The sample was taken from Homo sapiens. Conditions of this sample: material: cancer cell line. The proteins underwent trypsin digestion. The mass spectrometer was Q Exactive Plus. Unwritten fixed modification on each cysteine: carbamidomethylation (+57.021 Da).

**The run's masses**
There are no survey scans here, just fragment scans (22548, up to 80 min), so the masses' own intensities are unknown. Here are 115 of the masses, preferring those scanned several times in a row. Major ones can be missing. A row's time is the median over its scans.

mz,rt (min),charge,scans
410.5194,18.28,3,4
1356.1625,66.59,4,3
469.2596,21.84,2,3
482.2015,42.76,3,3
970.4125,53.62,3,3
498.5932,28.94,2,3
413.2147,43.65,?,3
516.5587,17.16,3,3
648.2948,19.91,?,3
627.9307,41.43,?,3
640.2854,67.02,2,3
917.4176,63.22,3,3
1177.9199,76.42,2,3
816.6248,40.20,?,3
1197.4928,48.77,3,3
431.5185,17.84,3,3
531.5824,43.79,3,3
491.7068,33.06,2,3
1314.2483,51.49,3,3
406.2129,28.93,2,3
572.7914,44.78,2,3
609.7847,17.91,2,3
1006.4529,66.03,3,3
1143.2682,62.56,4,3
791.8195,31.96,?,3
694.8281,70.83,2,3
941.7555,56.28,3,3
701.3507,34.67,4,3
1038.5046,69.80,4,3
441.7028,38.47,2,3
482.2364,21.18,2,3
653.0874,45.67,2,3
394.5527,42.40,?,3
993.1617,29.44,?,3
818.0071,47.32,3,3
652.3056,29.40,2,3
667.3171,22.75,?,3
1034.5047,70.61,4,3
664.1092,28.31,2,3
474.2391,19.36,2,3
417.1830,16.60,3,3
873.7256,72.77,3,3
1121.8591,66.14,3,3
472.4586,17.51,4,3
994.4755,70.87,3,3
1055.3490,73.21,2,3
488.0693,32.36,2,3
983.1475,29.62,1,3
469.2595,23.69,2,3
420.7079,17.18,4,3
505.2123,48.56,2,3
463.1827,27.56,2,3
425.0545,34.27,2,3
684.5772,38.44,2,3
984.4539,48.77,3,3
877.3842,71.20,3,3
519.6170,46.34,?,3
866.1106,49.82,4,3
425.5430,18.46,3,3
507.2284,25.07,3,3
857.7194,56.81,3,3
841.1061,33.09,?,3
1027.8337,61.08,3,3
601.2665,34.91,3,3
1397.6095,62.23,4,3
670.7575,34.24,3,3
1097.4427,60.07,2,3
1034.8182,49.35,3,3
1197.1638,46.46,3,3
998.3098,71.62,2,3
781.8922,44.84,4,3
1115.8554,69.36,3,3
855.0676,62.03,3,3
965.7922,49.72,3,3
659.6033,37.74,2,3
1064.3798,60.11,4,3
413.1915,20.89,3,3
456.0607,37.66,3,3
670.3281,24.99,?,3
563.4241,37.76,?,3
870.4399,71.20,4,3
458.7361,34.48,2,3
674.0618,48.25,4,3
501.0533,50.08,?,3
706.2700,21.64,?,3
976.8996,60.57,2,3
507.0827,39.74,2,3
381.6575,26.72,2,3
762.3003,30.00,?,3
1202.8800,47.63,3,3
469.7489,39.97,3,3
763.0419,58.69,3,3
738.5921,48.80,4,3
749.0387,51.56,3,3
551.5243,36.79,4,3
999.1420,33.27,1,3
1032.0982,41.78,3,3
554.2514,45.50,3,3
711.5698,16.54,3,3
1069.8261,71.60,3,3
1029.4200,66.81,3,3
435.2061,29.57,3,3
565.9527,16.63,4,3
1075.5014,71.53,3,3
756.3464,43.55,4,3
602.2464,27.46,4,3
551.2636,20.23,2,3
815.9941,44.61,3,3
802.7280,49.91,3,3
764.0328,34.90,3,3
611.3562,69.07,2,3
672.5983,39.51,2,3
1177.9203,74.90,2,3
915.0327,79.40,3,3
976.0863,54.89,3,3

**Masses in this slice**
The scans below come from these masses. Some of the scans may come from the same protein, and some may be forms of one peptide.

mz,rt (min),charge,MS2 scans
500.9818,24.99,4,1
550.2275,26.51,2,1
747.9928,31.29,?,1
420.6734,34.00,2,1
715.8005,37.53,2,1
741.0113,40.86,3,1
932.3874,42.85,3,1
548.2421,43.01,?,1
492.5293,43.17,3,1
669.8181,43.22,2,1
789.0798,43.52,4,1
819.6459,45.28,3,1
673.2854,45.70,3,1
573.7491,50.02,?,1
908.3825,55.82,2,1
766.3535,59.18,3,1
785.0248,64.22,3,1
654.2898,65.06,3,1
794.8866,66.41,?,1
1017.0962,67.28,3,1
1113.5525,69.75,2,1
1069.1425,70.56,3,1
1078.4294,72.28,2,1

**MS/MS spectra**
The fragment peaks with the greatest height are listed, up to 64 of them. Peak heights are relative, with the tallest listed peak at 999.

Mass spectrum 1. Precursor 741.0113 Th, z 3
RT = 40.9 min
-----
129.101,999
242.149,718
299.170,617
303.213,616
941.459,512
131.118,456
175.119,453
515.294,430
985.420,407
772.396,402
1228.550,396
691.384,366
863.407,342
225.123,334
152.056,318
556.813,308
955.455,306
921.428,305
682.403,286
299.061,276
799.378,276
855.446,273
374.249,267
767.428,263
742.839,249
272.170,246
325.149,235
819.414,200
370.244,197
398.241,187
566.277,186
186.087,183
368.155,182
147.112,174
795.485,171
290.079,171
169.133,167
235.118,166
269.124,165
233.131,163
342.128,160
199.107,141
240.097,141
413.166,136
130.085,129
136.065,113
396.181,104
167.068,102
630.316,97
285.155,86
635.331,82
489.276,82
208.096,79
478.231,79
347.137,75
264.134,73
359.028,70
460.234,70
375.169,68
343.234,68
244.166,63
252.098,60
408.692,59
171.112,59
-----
Best hit: LQGVGALGQAASDNS[Phospho]GPEDAKR, high
Peaks accounted for:
242.149	b2
299.170	b3
303.213	y2
941.459	y20-H3PO4++
175.119	y1
772.396	y7
1228.550	y12-H3PO4
863.407	y18-H3PO4++
225.123	b2-NH3
955.455	y9-H3PO4
799.378	y16-H3PO4++
374.249	y3
742.839	y15-H3PO4++
370.244	a4
398.241	b4
342.128	PED internal
413.166	PEDA internal
285.155	QGV internal
489.276	y4
478.231	y9-H3PO4++

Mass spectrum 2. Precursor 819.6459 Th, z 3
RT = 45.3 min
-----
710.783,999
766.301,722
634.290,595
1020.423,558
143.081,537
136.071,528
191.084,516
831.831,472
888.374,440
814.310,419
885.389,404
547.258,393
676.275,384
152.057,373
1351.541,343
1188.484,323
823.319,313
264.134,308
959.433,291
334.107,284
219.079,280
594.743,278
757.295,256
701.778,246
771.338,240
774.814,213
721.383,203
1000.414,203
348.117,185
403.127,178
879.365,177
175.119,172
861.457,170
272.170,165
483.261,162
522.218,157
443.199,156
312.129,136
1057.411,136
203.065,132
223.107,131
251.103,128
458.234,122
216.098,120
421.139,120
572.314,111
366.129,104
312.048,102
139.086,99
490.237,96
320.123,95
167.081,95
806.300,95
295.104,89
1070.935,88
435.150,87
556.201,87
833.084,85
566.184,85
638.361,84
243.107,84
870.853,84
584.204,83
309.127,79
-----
Best hit: SMDSYLNQS[Phospho]YGMDNHSGGGGGSR, high
Peaks accounted for:
710.783	y15-H3PO4++
634.290	y8
191.084	a2
831.831	y17-H3PO4++
888.374	y18-H3PO4++
885.389	y10
547.258	y7
676.275	y14++
1351.541	y14
1188.484	y13
334.107	b3
219.079	b2
594.743	y13++
774.814	y16-H3PO4++
1000.414	y11
348.117	DSY-H2O internal
403.127	b4-H2O
175.119	y1
443.199	y10++
203.065	DS internal
223.107	SY-CO internal
251.103	SY internal
421.139	b4
366.129	DSY internal
490.237	y6
1070.935	y21-H3PO4++
243.107	NQ internal
584.204	b5

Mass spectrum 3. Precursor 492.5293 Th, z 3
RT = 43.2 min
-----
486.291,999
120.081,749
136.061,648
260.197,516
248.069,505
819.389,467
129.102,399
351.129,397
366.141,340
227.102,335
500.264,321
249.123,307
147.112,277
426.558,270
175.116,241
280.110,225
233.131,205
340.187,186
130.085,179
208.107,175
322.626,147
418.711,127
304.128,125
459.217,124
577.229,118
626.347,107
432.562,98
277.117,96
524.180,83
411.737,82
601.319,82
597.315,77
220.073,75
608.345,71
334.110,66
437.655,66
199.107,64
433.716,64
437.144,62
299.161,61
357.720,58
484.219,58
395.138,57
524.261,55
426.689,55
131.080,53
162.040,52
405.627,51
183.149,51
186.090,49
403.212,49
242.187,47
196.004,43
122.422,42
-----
Best hit: SCFESS[Phospho]PDPELK, medium; else SCFES[Phospho]SPDPELK, very low
The fragments leave the site open.
Peaks accounted for under the best match:
486.291	y4
120.081	immonium F
260.197	y2
248.069	b2
129.102	y1-H2O
147.112	y1
340.187	PEL internal
130.085	y1-NH3
524.180	b4
601.319	y5
220.073	a2
395.138	b3
242.187	y2-H2O

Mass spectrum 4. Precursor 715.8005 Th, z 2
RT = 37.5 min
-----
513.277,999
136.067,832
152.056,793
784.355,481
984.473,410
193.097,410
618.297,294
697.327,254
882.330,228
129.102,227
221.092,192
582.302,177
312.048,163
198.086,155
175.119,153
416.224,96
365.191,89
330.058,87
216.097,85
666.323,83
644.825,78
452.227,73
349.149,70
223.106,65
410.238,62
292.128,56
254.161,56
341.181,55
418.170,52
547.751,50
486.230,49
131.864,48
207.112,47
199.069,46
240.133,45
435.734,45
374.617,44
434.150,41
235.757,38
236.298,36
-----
Best hit: GYQSLSDS[Phospho]PPGSR, high
Peaks accounted for:
513.277	y5
784.355	y8-H3PO4
984.473	y10-H3PO4
193.097	a2
697.327	y7-H3PO4
882.330	y8
221.092	b2
582.302	y6-H3PO4
198.086	QS-H2O internal
175.119	y1
416.224	y4
216.097	QS internal
349.149	b3
292.128	YQ internal
418.170	b4-H2O

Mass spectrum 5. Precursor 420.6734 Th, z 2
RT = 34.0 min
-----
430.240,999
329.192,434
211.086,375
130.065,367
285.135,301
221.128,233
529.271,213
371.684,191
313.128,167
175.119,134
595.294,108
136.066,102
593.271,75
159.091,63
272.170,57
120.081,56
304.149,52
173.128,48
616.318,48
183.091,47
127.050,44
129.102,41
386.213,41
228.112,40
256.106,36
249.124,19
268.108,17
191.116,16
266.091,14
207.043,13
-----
Best hit: GS[Phospho]WTGPR, high
Peaks accounted for:
430.240	y4
329.192	y3
371.684	precursor-H3PO4++
313.128	b3-H3PO4
175.119	y1
159.091	immonium W
272.170	y2
616.318	y5
127.050	b2-H3PO4

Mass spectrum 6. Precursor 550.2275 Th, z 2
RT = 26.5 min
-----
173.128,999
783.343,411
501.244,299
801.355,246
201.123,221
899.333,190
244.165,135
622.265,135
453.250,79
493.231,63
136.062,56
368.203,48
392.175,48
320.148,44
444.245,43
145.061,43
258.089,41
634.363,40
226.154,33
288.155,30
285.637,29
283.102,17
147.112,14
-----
Best hit: SLSGSS[Phospho]PCPK, fairly high; else SLSGS[Phospho]SPCPK, very low
The fragments leave the site open.
Peaks accounted for under the best match:
173.128	a2
501.244	y4
801.355	y8-H3PO4
201.123	b2
899.333	y8
244.165	y2
145.061	SG internal
258.089	PC internal
226.154	y2-H2O
288.155	b3
285.637	y5-H3PO4++
147.112	y1

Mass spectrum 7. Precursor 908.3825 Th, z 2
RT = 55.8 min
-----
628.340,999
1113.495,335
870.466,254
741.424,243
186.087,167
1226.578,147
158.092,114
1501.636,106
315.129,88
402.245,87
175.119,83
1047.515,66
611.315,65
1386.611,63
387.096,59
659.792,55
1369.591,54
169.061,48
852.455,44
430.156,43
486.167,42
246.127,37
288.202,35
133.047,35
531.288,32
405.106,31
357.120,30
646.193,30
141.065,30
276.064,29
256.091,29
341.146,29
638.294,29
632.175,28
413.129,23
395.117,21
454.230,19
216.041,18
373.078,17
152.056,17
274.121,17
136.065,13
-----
Best hit: NAEDCLY[Phospho]ELPENIR, high
Peaks accounted for:
628.340	y5
1113.495	y8
870.466	y7
741.424	y6
186.087	b2
1226.578	y9
158.092	a2
1501.636	y11
315.129	b3
402.245	y3
175.119	y1
611.315	y5-NH3
1386.611	y10
387.096	EDC-H2O internal
1369.591	y10-NH3
169.061	b2-NH3
852.455	y7-H2O
430.156	b4
246.127	CL-CO internal
288.202	y2
531.288	y4
405.106	EDC internal
357.120	LY[Phospho] internal
646.193	CLY[Phospho]E internal
276.064	DC internal
341.146	PEN internal
632.175	DCLY[Phospho] internal
413.129	b4-NH3
454.230	LPEN internal
216.041	immonium Y(ph)
373.078	Y[Phospho]E internal
274.121	CL internal

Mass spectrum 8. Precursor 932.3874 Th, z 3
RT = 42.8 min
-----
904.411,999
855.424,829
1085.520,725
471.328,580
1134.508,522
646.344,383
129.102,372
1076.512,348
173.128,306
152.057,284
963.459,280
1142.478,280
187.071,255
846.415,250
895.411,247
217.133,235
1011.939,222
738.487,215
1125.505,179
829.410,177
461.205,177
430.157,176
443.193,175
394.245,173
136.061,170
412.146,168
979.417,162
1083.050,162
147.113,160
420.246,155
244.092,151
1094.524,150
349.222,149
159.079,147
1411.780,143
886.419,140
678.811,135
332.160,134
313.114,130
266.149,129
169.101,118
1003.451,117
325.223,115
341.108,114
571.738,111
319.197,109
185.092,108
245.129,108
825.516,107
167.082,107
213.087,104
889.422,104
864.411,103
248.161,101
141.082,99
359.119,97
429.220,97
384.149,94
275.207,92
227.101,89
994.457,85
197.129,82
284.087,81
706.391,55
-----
Best hit: GEGDAPFSEPGTTSTQRPS[Phospho]S[Phospho]PETATK, low; else GEGDAPFSEPGTTS[Phospho]TQRPSS[Phospho]PETATK, very low; else GEGDAPFSEPGTT[Phospho]STQRPSS[Phospho]PETATK, very low; else GEGDAPFSEPGTTST[Phospho]QRPSS[Phospho]PETATK, very low
The fragments leave the site open.
Peaks accounted for under the best match:
904.411	y17-H3PO4++
1134.508	y21-H3PO4++
646.344	y6
129.102	y1-H2O
187.071	b2
461.205	PFSE internal
430.157	b5
412.146	b5-H2O
979.417	y9-H3PO4
147.113	y1
420.246	y4
244.092	b3
159.079	a2
332.160	PFS internal
341.108	b4-H2O
319.197	y3
248.161	y2
359.119	b4

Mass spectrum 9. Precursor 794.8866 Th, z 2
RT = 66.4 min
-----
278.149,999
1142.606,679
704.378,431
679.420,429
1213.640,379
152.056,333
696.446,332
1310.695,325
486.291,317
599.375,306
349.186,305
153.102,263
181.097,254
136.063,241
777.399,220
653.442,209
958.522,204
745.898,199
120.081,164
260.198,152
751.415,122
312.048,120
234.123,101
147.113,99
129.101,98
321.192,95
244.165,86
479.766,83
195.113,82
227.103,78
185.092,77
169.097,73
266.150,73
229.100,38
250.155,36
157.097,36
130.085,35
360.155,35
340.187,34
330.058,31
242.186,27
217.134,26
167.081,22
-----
Best hit: T[Phospho]PPAPSPFDLPELK, high
Peaks accounted for:
278.149	b3-H3PO4
1142.606	y10
704.378	y13++
1213.640	y11
1310.695	y12
486.291	y4
599.375	y5
349.186	b4-H3PO4
181.097	b2-H3PO4
958.522	y8
745.898	precursor-H3PO4++
120.081	immonium F
260.198	y2
147.113	y1
129.101	y1-H2O
479.766	y8++
195.113	PP internal
227.103	PE internal
185.092	PS internal
169.097	PA internal
266.150	PPA internal
157.097	PS-CO internal
130.085	y1-NH3
360.155	PFD internal
340.187	LPE internal
242.186	y2-H2O
167.081	PS-H2O internal

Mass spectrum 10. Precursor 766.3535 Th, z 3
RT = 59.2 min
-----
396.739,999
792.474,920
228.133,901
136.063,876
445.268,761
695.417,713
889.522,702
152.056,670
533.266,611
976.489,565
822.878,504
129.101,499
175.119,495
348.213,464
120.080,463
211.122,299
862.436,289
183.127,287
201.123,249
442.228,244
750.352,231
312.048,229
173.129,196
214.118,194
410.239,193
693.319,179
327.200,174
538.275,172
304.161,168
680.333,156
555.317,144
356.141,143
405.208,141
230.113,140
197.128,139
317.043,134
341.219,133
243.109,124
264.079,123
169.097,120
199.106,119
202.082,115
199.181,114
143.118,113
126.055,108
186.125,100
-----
Best hit: INVDIPEEANQNLS[Phospho]FGATER, high
Peaks accounted for:
228.133	b2
533.266	y5
976.489	y9-H3PO4
822.878	y15-H3PO4++
175.119	y1
120.080	immonium F
862.436	y8-H3PO4
442.228	b4
327.200	b3
304.161	y2
680.333	y6
555.317	b5
405.208	y3
230.113	y4-NH3++

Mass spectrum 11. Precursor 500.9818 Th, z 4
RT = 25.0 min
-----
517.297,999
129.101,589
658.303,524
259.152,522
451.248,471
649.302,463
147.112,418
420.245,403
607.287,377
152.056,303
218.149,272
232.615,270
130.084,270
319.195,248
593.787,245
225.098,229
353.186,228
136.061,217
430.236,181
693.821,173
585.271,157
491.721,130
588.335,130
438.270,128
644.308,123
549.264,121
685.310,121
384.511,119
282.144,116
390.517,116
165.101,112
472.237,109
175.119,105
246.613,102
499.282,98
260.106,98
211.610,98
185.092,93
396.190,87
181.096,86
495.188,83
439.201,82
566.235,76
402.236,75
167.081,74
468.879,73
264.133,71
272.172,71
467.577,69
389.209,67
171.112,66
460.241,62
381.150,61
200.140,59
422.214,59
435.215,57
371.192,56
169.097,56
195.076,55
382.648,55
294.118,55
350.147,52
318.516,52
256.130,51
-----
Best hit: KSHS[Phospho]SPSLHQDEAPTTAK, low; else KSHSS[Phospho]PSLHQDEAPTTAK, very low; else KSHSSPS[Phospho]LHQDEAPTTAK, very low; else KS[Phospho]HSSPSLHQDEAPTTAK, very low
The fragments leave the site open.
Peaks accounted for under the best match:
517.297	y5
129.101	y1-H2O
658.303	b12-H3PO4++
259.152	y5++
147.112	y1
420.245	y4
218.149	y2
130.084	y1-NH3
319.195	y3
593.787	b11-H3PO4++
225.098	SH internal
693.821	b13-H3PO4++
588.335	y6
549.264	y10++
472.237	b9-H3PO4++
499.282	y5-H2O
211.610	b4-H3PO4++
185.092	SP internal
402.236	y4-H2O
167.081	SP-H2O internal
381.150	HQD internal
200.140	y2-H2O
422.214	b4-H3PO4
371.192	APTT internal
169.097	AP internal

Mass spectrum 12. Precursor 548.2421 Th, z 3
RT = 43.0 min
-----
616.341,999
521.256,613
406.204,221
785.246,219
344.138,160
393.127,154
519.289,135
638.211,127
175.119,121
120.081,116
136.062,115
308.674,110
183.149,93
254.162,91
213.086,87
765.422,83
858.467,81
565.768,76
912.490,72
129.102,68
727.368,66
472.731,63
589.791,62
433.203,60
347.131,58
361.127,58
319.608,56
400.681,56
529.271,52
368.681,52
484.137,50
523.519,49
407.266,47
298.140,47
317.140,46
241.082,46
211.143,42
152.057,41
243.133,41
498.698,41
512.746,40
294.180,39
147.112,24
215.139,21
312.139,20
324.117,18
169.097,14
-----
Best hit: CRS[Phospho]PGM[Oxidation]LEPLGSSR, high
Peaks accounted for:
616.341	y6
406.204	y4
785.246	b6
344.138	b6-H3PO4++
393.127	b6++
519.289	y5
638.211	b5
175.119	y1
308.674	y6++
183.149	PL-CO internal
858.467	y8
727.368	y7-H2O
319.608	b5++
400.681	b7-H3PO4++
484.137	b3
317.140	b2
211.143	PL internal
243.133	LE internal
215.139	LE-CO internal

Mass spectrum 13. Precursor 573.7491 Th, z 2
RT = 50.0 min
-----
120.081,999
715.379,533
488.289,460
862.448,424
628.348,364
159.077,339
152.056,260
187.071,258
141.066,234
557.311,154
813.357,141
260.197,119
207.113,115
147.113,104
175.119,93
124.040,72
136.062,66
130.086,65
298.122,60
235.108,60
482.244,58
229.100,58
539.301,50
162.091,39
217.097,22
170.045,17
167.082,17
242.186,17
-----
Best hit: GEFSAS[Phospho]PMLK, high
Peaks accounted for:
120.081	immonium F
715.379	y7-H3PO4
488.289	y4
862.448	y8-H3PO4
628.348	y6-H3PO4
159.077	a2
187.071	b2
557.311	y5-H3PO4
813.357	y7
260.197	y2
207.113	FS-CO internal
147.113	y1
130.086	y1-NH3
235.108	FS internal
229.100	PM internal
217.097	FS-H2O internal
242.186	y2-H2O

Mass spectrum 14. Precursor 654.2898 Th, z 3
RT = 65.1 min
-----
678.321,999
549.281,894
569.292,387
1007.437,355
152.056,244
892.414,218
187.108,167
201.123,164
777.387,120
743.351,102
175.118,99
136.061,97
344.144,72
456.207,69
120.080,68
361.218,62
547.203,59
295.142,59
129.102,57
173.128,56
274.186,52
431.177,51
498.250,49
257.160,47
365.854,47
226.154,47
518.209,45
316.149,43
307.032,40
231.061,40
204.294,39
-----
Best hit: ASLS[Phospho]DLSSLDDVEGMSVR, low; else AS[Phospho]LSDLSSLDDVEGMSVR, low; else ASLSDLS[Phospho]SLDDVEGMSVR, very low
The fragments leave the site open.
Peaks accounted for under the best match:
678.321	y6
549.281	y5
569.292	b6-H3PO4
1007.437	y9
892.414	y8
187.108	SV internal
201.123	SL internal
777.387	y7
743.351	b8-H3PO4
175.118	y1
344.144	LDD internal
456.207	b5-H3PO4
361.218	y3
173.128	SL-CO internal
274.186	y2
431.177	SLDD internal
257.160	y2-NH3
316.149	DLS internal
231.061	DD internal

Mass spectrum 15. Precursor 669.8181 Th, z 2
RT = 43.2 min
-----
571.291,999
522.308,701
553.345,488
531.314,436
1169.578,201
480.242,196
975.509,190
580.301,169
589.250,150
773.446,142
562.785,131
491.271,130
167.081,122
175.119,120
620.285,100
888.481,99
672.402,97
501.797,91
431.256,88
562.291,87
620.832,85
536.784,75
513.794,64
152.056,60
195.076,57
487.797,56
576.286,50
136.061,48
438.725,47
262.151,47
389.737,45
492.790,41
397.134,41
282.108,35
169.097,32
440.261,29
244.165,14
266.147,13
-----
Best hit: VS[Phospho]PSDTTPLVSR, high
Peaks accounted for:
571.291	y11-H3PO4++
553.345	y5-H2O
975.509	y9
773.446	y7
175.119	y1
620.285	y11++
888.481	y8
672.402	y6
620.832	precursor-H3PO4++
536.784	y10++
262.151	y2
169.097	b2-H3PO4
266.147	b3-H3PO4

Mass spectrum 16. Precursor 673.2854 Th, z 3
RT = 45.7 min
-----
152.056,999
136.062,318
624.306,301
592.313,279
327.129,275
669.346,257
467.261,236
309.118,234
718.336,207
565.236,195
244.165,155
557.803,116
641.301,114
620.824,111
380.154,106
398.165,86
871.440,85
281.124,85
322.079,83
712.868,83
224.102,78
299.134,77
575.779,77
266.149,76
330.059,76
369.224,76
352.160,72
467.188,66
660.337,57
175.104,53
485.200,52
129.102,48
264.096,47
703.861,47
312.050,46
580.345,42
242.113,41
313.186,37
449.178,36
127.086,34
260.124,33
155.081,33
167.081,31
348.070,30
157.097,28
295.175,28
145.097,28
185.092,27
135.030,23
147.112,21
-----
Best hit: [Gln->pyro-Glu]-QNTASPGS[Phospho]PVNSHLPGS[Phospho]PK, fairly high
Peaks accounted for:
327.129	b3
467.261	y5-H3PO4
309.118	b3-H2O
718.336	y14-H3PO4++
565.236	y5
244.165	y2
557.803	y11-H3PO4++
641.301	y12-H3PO4++
380.154	b4-H2O
398.165	b4
322.079	PGS[Phospho] internal
224.102	SPG-H2O internal
299.134	a3
467.188	b5-H2O
485.200	b5
129.102	y1-H2O
580.345	y6-H3PO4
242.113	SPG internal
313.186	y3-H3PO4
260.124	TAS internal
157.097	y3-H3PO4++
147.112	y1

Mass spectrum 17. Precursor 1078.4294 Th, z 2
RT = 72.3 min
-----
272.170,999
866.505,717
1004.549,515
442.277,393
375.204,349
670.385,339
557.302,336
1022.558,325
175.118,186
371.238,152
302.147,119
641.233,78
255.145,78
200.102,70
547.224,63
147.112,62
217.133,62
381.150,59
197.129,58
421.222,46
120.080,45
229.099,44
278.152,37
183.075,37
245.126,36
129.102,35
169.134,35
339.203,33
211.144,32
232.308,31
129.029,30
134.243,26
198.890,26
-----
Best hit: AGMS[Phospho]SNQS[Phospho]ISS[Phospho]PVLDAVPR, very low; else AGMSS[Phospho]NQS[Phospho]ISS[Phospho]PVLDAVPR, very low; else AGMS[Phospho]S[Phospho]NQSISS[Phospho]PVLDAVPR, very low
The fragments leave the site open.
Peaks accounted for under the best match:
272.170	y2
866.505	y8
442.277	y4
670.385	y6
557.302	y5
1022.558	y10-H3PO4
175.118	y1
371.238	y3
255.145	y2-NH3
197.129	PV internal
169.134	PV-CO internal

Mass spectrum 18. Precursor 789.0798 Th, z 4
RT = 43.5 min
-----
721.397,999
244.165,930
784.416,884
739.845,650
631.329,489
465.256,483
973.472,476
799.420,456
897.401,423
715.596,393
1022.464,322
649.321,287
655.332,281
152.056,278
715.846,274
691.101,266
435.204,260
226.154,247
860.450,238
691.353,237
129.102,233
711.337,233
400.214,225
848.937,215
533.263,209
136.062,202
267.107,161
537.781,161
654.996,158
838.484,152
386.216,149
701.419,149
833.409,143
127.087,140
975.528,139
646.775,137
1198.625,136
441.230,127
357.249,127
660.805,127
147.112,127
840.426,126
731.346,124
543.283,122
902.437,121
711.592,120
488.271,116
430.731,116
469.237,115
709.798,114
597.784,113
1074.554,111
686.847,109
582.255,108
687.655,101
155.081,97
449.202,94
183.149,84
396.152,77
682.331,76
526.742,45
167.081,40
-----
Best hit: GPGPRPS[Phospho]PAS[Phospho]S[Phospho]QEGS[Phospho]PQLQHHSSGILPK, fairly high
Peaks accounted for:
721.397	y13++
244.165	y2
784.416	y15-H3PO4++
631.329	b7-H3PO4
465.256	b5
799.420	b9-H3PO4
897.401	b9
226.154	y2-H2O
129.102	y1-H2O
400.214	b9-H3PO4++
848.937	y16-H3PO4++
838.484	y8
701.419	y7
833.409	y15++
127.087	a2
975.528	y9
357.249	y3
147.112	y1
488.271	y9++
155.081	b2
449.202	b9++

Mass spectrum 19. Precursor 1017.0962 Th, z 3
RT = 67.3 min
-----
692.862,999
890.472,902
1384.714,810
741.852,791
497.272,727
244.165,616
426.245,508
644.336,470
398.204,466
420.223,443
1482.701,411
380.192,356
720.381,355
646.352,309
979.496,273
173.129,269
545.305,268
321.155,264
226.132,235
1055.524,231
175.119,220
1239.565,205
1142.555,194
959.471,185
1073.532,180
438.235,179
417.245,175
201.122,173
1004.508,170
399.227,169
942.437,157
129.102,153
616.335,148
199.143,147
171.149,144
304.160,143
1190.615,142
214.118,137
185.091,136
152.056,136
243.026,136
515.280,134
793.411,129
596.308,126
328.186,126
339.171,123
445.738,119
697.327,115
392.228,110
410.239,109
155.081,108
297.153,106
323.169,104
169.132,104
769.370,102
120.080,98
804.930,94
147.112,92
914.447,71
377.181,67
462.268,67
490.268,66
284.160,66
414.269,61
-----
Best hit: SLTTECHLLDS[Phospho]PGLNCS[Phospho]NPFTQLER, high
Peaks accounted for:
890.472	y7
646.352	y5
173.129	a2
545.305	y4
1055.524	b9
175.119	y1
1239.565	b11-H3PO4
1073.532	y9-H3PO4
417.245	y3
201.122	b2
1004.508	y8
399.227	y3-H2O
942.437	b8
304.160	y2
793.411	y6
445.738	y7++
697.327	b13-H3PO4++
120.080	immonium F
377.181	FTQ internal
490.268	FTQL internal
284.160	b3-H2O

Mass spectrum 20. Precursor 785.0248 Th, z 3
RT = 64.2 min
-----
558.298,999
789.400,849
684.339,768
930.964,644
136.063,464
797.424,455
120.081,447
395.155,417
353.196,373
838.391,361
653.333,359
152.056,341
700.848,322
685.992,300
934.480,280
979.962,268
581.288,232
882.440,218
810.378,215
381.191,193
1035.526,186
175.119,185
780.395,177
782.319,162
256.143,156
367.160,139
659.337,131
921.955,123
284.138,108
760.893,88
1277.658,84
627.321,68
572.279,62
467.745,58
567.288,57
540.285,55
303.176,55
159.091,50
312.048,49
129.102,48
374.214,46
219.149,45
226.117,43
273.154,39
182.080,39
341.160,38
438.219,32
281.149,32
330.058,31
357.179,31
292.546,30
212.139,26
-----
Best hit: [Gln->pyro-Glu]-QDAPPWGSGVELTHLGS[Phospho]PSAQR, high
Peaks accounted for:
558.298	y5
789.400	y16-H3PO4++
684.339	y7-H3PO4
930.964	y18-H3PO4++
797.424	y8-H3PO4
395.155	b4
838.391	y16++
685.992	y19+++
934.480	y9-H3PO4
979.962	y18++
882.440	y17-H3PO4++
381.191	PPW internal
1035.526	y10-H3PO4
175.119	y1
782.319	y7
256.143	PW-CO internal
367.160	a4
284.138	PW internal
760.893	y15-H3PO4++
1277.658	y12-H3PO4
627.321	y6-H3PO4
467.745	y9-H3PO4++
540.285	y5-H2O
303.176	y2
159.091	immonium W
374.214	y3
341.160	PWG internal

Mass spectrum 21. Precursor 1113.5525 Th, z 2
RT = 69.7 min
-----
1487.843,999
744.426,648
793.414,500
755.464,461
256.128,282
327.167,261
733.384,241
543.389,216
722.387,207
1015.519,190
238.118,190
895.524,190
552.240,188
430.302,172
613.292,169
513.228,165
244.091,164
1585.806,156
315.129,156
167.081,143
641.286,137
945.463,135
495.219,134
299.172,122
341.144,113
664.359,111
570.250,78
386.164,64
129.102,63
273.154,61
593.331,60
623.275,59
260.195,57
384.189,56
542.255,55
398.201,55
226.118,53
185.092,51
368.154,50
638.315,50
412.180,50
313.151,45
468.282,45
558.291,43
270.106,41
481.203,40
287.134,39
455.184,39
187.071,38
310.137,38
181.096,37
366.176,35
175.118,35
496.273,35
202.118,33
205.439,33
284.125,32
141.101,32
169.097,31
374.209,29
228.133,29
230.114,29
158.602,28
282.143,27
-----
Best hit: ADGAPSAAPPDGLLAS[Phospho]PDLGLLK, high
Peaks accounted for:
1487.843	y15-H3PO4
744.426	y15-H3PO4++
793.414	y15++
755.464	y7
256.128	APS internal
327.167	APSA internal
543.389	y5
238.118	APS-H2O internal
895.524	y9-H3PO4
552.240	b7-H2O
430.302	y4
613.292	a8
244.091	b3
1585.806	y15
315.129	b4
167.081	PS-H2O internal
641.286	b8
341.144	DGAP internal
570.250	b7
129.102	y1-H2O
593.331	PPDGLL internal
623.275	b8-H2O
260.195	y2
384.189	a5
542.255	a7
226.118	GAP internal
185.092	PS internal
412.180	b5
313.151	GAPS internal
270.106	PDG internal
481.203	b6-H2O
287.134	a4
187.071	b2
310.137	PPD internal
496.273	PDGLL internal
141.101	AP-CO internal
169.097	AP internal
230.114	SAA internal

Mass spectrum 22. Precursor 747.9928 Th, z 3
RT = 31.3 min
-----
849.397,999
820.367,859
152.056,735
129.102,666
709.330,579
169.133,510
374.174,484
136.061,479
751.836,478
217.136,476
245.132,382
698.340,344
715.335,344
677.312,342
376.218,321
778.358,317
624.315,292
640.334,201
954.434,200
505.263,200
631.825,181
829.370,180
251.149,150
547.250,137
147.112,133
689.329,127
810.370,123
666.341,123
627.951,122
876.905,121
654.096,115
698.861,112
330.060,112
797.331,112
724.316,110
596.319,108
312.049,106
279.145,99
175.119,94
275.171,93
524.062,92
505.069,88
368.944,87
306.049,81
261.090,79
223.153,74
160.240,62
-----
Best hit: LMELHGEGSSS[Phospho]GKATGDETGAK, low; else LMELHGEGSS[Phospho]SGKATGDETGAK, low; else LMELHGEGS[Phospho]SSGKATGDETGAK, very low
The fragments leave the site open.
Peaks accounted for under the best match:
849.397	y9
820.367	b17-H3PO4++
129.102	y1-H2O
374.174	b3
217.136	a2
245.132	b2
715.335	precursor-H3PO4+++
677.312	y7
376.218	y4
778.358	y8
624.315	b5
954.434	b9
505.263	y5
829.370	y18-H3PO4++
251.149	LH internal
147.112	y1
810.370	b7
596.319	a5
275.171	y3
261.090	ME internal

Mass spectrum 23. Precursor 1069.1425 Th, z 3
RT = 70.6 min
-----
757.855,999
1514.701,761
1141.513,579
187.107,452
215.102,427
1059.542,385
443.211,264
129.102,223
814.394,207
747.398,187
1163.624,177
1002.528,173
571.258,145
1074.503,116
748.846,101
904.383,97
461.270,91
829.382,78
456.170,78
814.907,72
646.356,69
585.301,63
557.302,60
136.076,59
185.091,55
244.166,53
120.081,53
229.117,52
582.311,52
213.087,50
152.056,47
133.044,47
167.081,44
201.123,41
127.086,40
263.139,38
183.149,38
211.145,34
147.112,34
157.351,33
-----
Best hit: NYS[Phospho]PTEM[Oxidation]VCISSLLPDGGEGPSATANGGLSK, low; else NY[Phospho]SPTEM[Oxidation]VCISSLLPDGGEGPSATANGGLSK, very low; else NYSPT[Phospho]EM[Oxidation]VCISSLLPDGGEGPSATANGGLSK, very low; else NYSPTEM[Oxidation]VCIS[Phospho]SLLPDGGEGPSATANGGLSK, very low
The fragments leave the site open.
Peaks accounted for under the best match:
757.855	y17++
1514.701	y17
1059.542	y12
129.102	y1-H2O
814.394	y18++
747.398	y8
1002.528	y11
748.846	y17-H2O++
461.270	y5
456.170	PDGGE internal
646.356	y7
557.302	y6-H2O
136.076	immonium Y
185.091	PS internal
213.087	PD internal
133.044	immonium C(cam)
167.081	PS-H2O internal
201.123	IS internal
183.149	LP-CO internal
211.145	LP internal
147.112	y1

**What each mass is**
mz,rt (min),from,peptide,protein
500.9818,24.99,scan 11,KSHS[Phospho]SPSLHQDEAPTTAK (site uncertain),PSD4
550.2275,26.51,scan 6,SLSGSS[Phospho]PCPK (site uncertain),SRRM2
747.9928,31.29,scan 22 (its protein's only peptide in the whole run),LMELHGEGSSS[Phospho]GKATGDETGAK (site uncertain),RPS3A (rests on one peptide)
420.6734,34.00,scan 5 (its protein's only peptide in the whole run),GS[Phospho]WTGPR,IGLL1 (rests on one peptide)
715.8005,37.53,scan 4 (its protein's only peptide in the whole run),GYQSLSDS[Phospho]PPGSR,SEMA4B (rests on one peptide)
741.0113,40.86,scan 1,LQGVGALGQAASDNS[Phospho]GPEDAKR,NOMO2 (or a close relative)
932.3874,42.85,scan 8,GEGDAPFSEPGTTSTQRPS[Phospho]S[Phospho]PETATK (uncertain),"SRRM2, if the peptide is right"
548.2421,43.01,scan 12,CRS[Phospho]PGM[Oxidation]LEPLGSSR,SRRM2
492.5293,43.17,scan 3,SCFESS[Phospho]PDPELK (site uncertain),SRRM2
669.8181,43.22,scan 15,VS[Phospho]PSDTTPLVSR,CHD8
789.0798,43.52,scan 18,GPGPRPS[Phospho]PAS[Phospho]S[Phospho]QEGS[Phospho]PQLQHHSSGILPK,PSD4
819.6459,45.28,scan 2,SMDSYLNQS[Phospho]YGMDNHSGGGGGSR,ZNF326
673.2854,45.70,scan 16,[Gln->pyro-Glu]-QNTASPGS[Phospho]PVNSHLPGS[Phospho]PK,PSD4
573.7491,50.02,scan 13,GEFSAS[Phospho]PMLK,SRRM2
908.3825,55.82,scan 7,NAEDCLY[Phospho]ELPENIR,C9orf78
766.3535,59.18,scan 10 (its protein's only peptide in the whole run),INVDIPEEANQNLS[Phospho]FGATER,LRRC40 (rests on one peptide)
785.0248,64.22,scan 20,[Gln->pyro-Glu]-QDAPPWGSGVELTHLGS[Phospho]PSAQR,PSD4
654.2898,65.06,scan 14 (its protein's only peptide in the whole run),ASLS[Phospho]DLSSLDDVEGMSVR (site uncertain),RNF34 (rests on one peptide)
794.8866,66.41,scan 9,T[Phospho]PPAPSPFDLPELK,KIF4A
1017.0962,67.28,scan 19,SLTTECHLLDS[Phospho]PGLNCS[Phospho]NPFTQLER,DLGAP5
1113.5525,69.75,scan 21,ADGAPSAAPPDGLLAS[Phospho]PDLGLLK,JUND
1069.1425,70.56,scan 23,NYS[Phospho]PTEM[Oxidation]VCISSLLPDGGEGPSATANGGLSK (site uncertain),SELPLG
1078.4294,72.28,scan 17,AGMS[Phospho]SNQS[Phospho]ISS[Phospho]PVLDAVPR (only a guess),"SRRM2, if the peptide is right"

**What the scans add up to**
- Scans 3, 6, 12 and 13: 4 peptides of Serine/arginine repetitive matrix protein 2 (SRRM2, Q9UQ35). These scans cover residues 778-787, 871-882, 1119-1128 and 2130-2143 of its 2752 residues. Scans 8 and 17 may belong here too.
- Scans 11, 16, 18 and 20: 4 peptides of PH and SEC7 domain-containing protein 4 (PSD4, Q8NDX1). These scans cover residues 102-123, 127-145, 455-482 and 1016-1033 of its 1056 residues.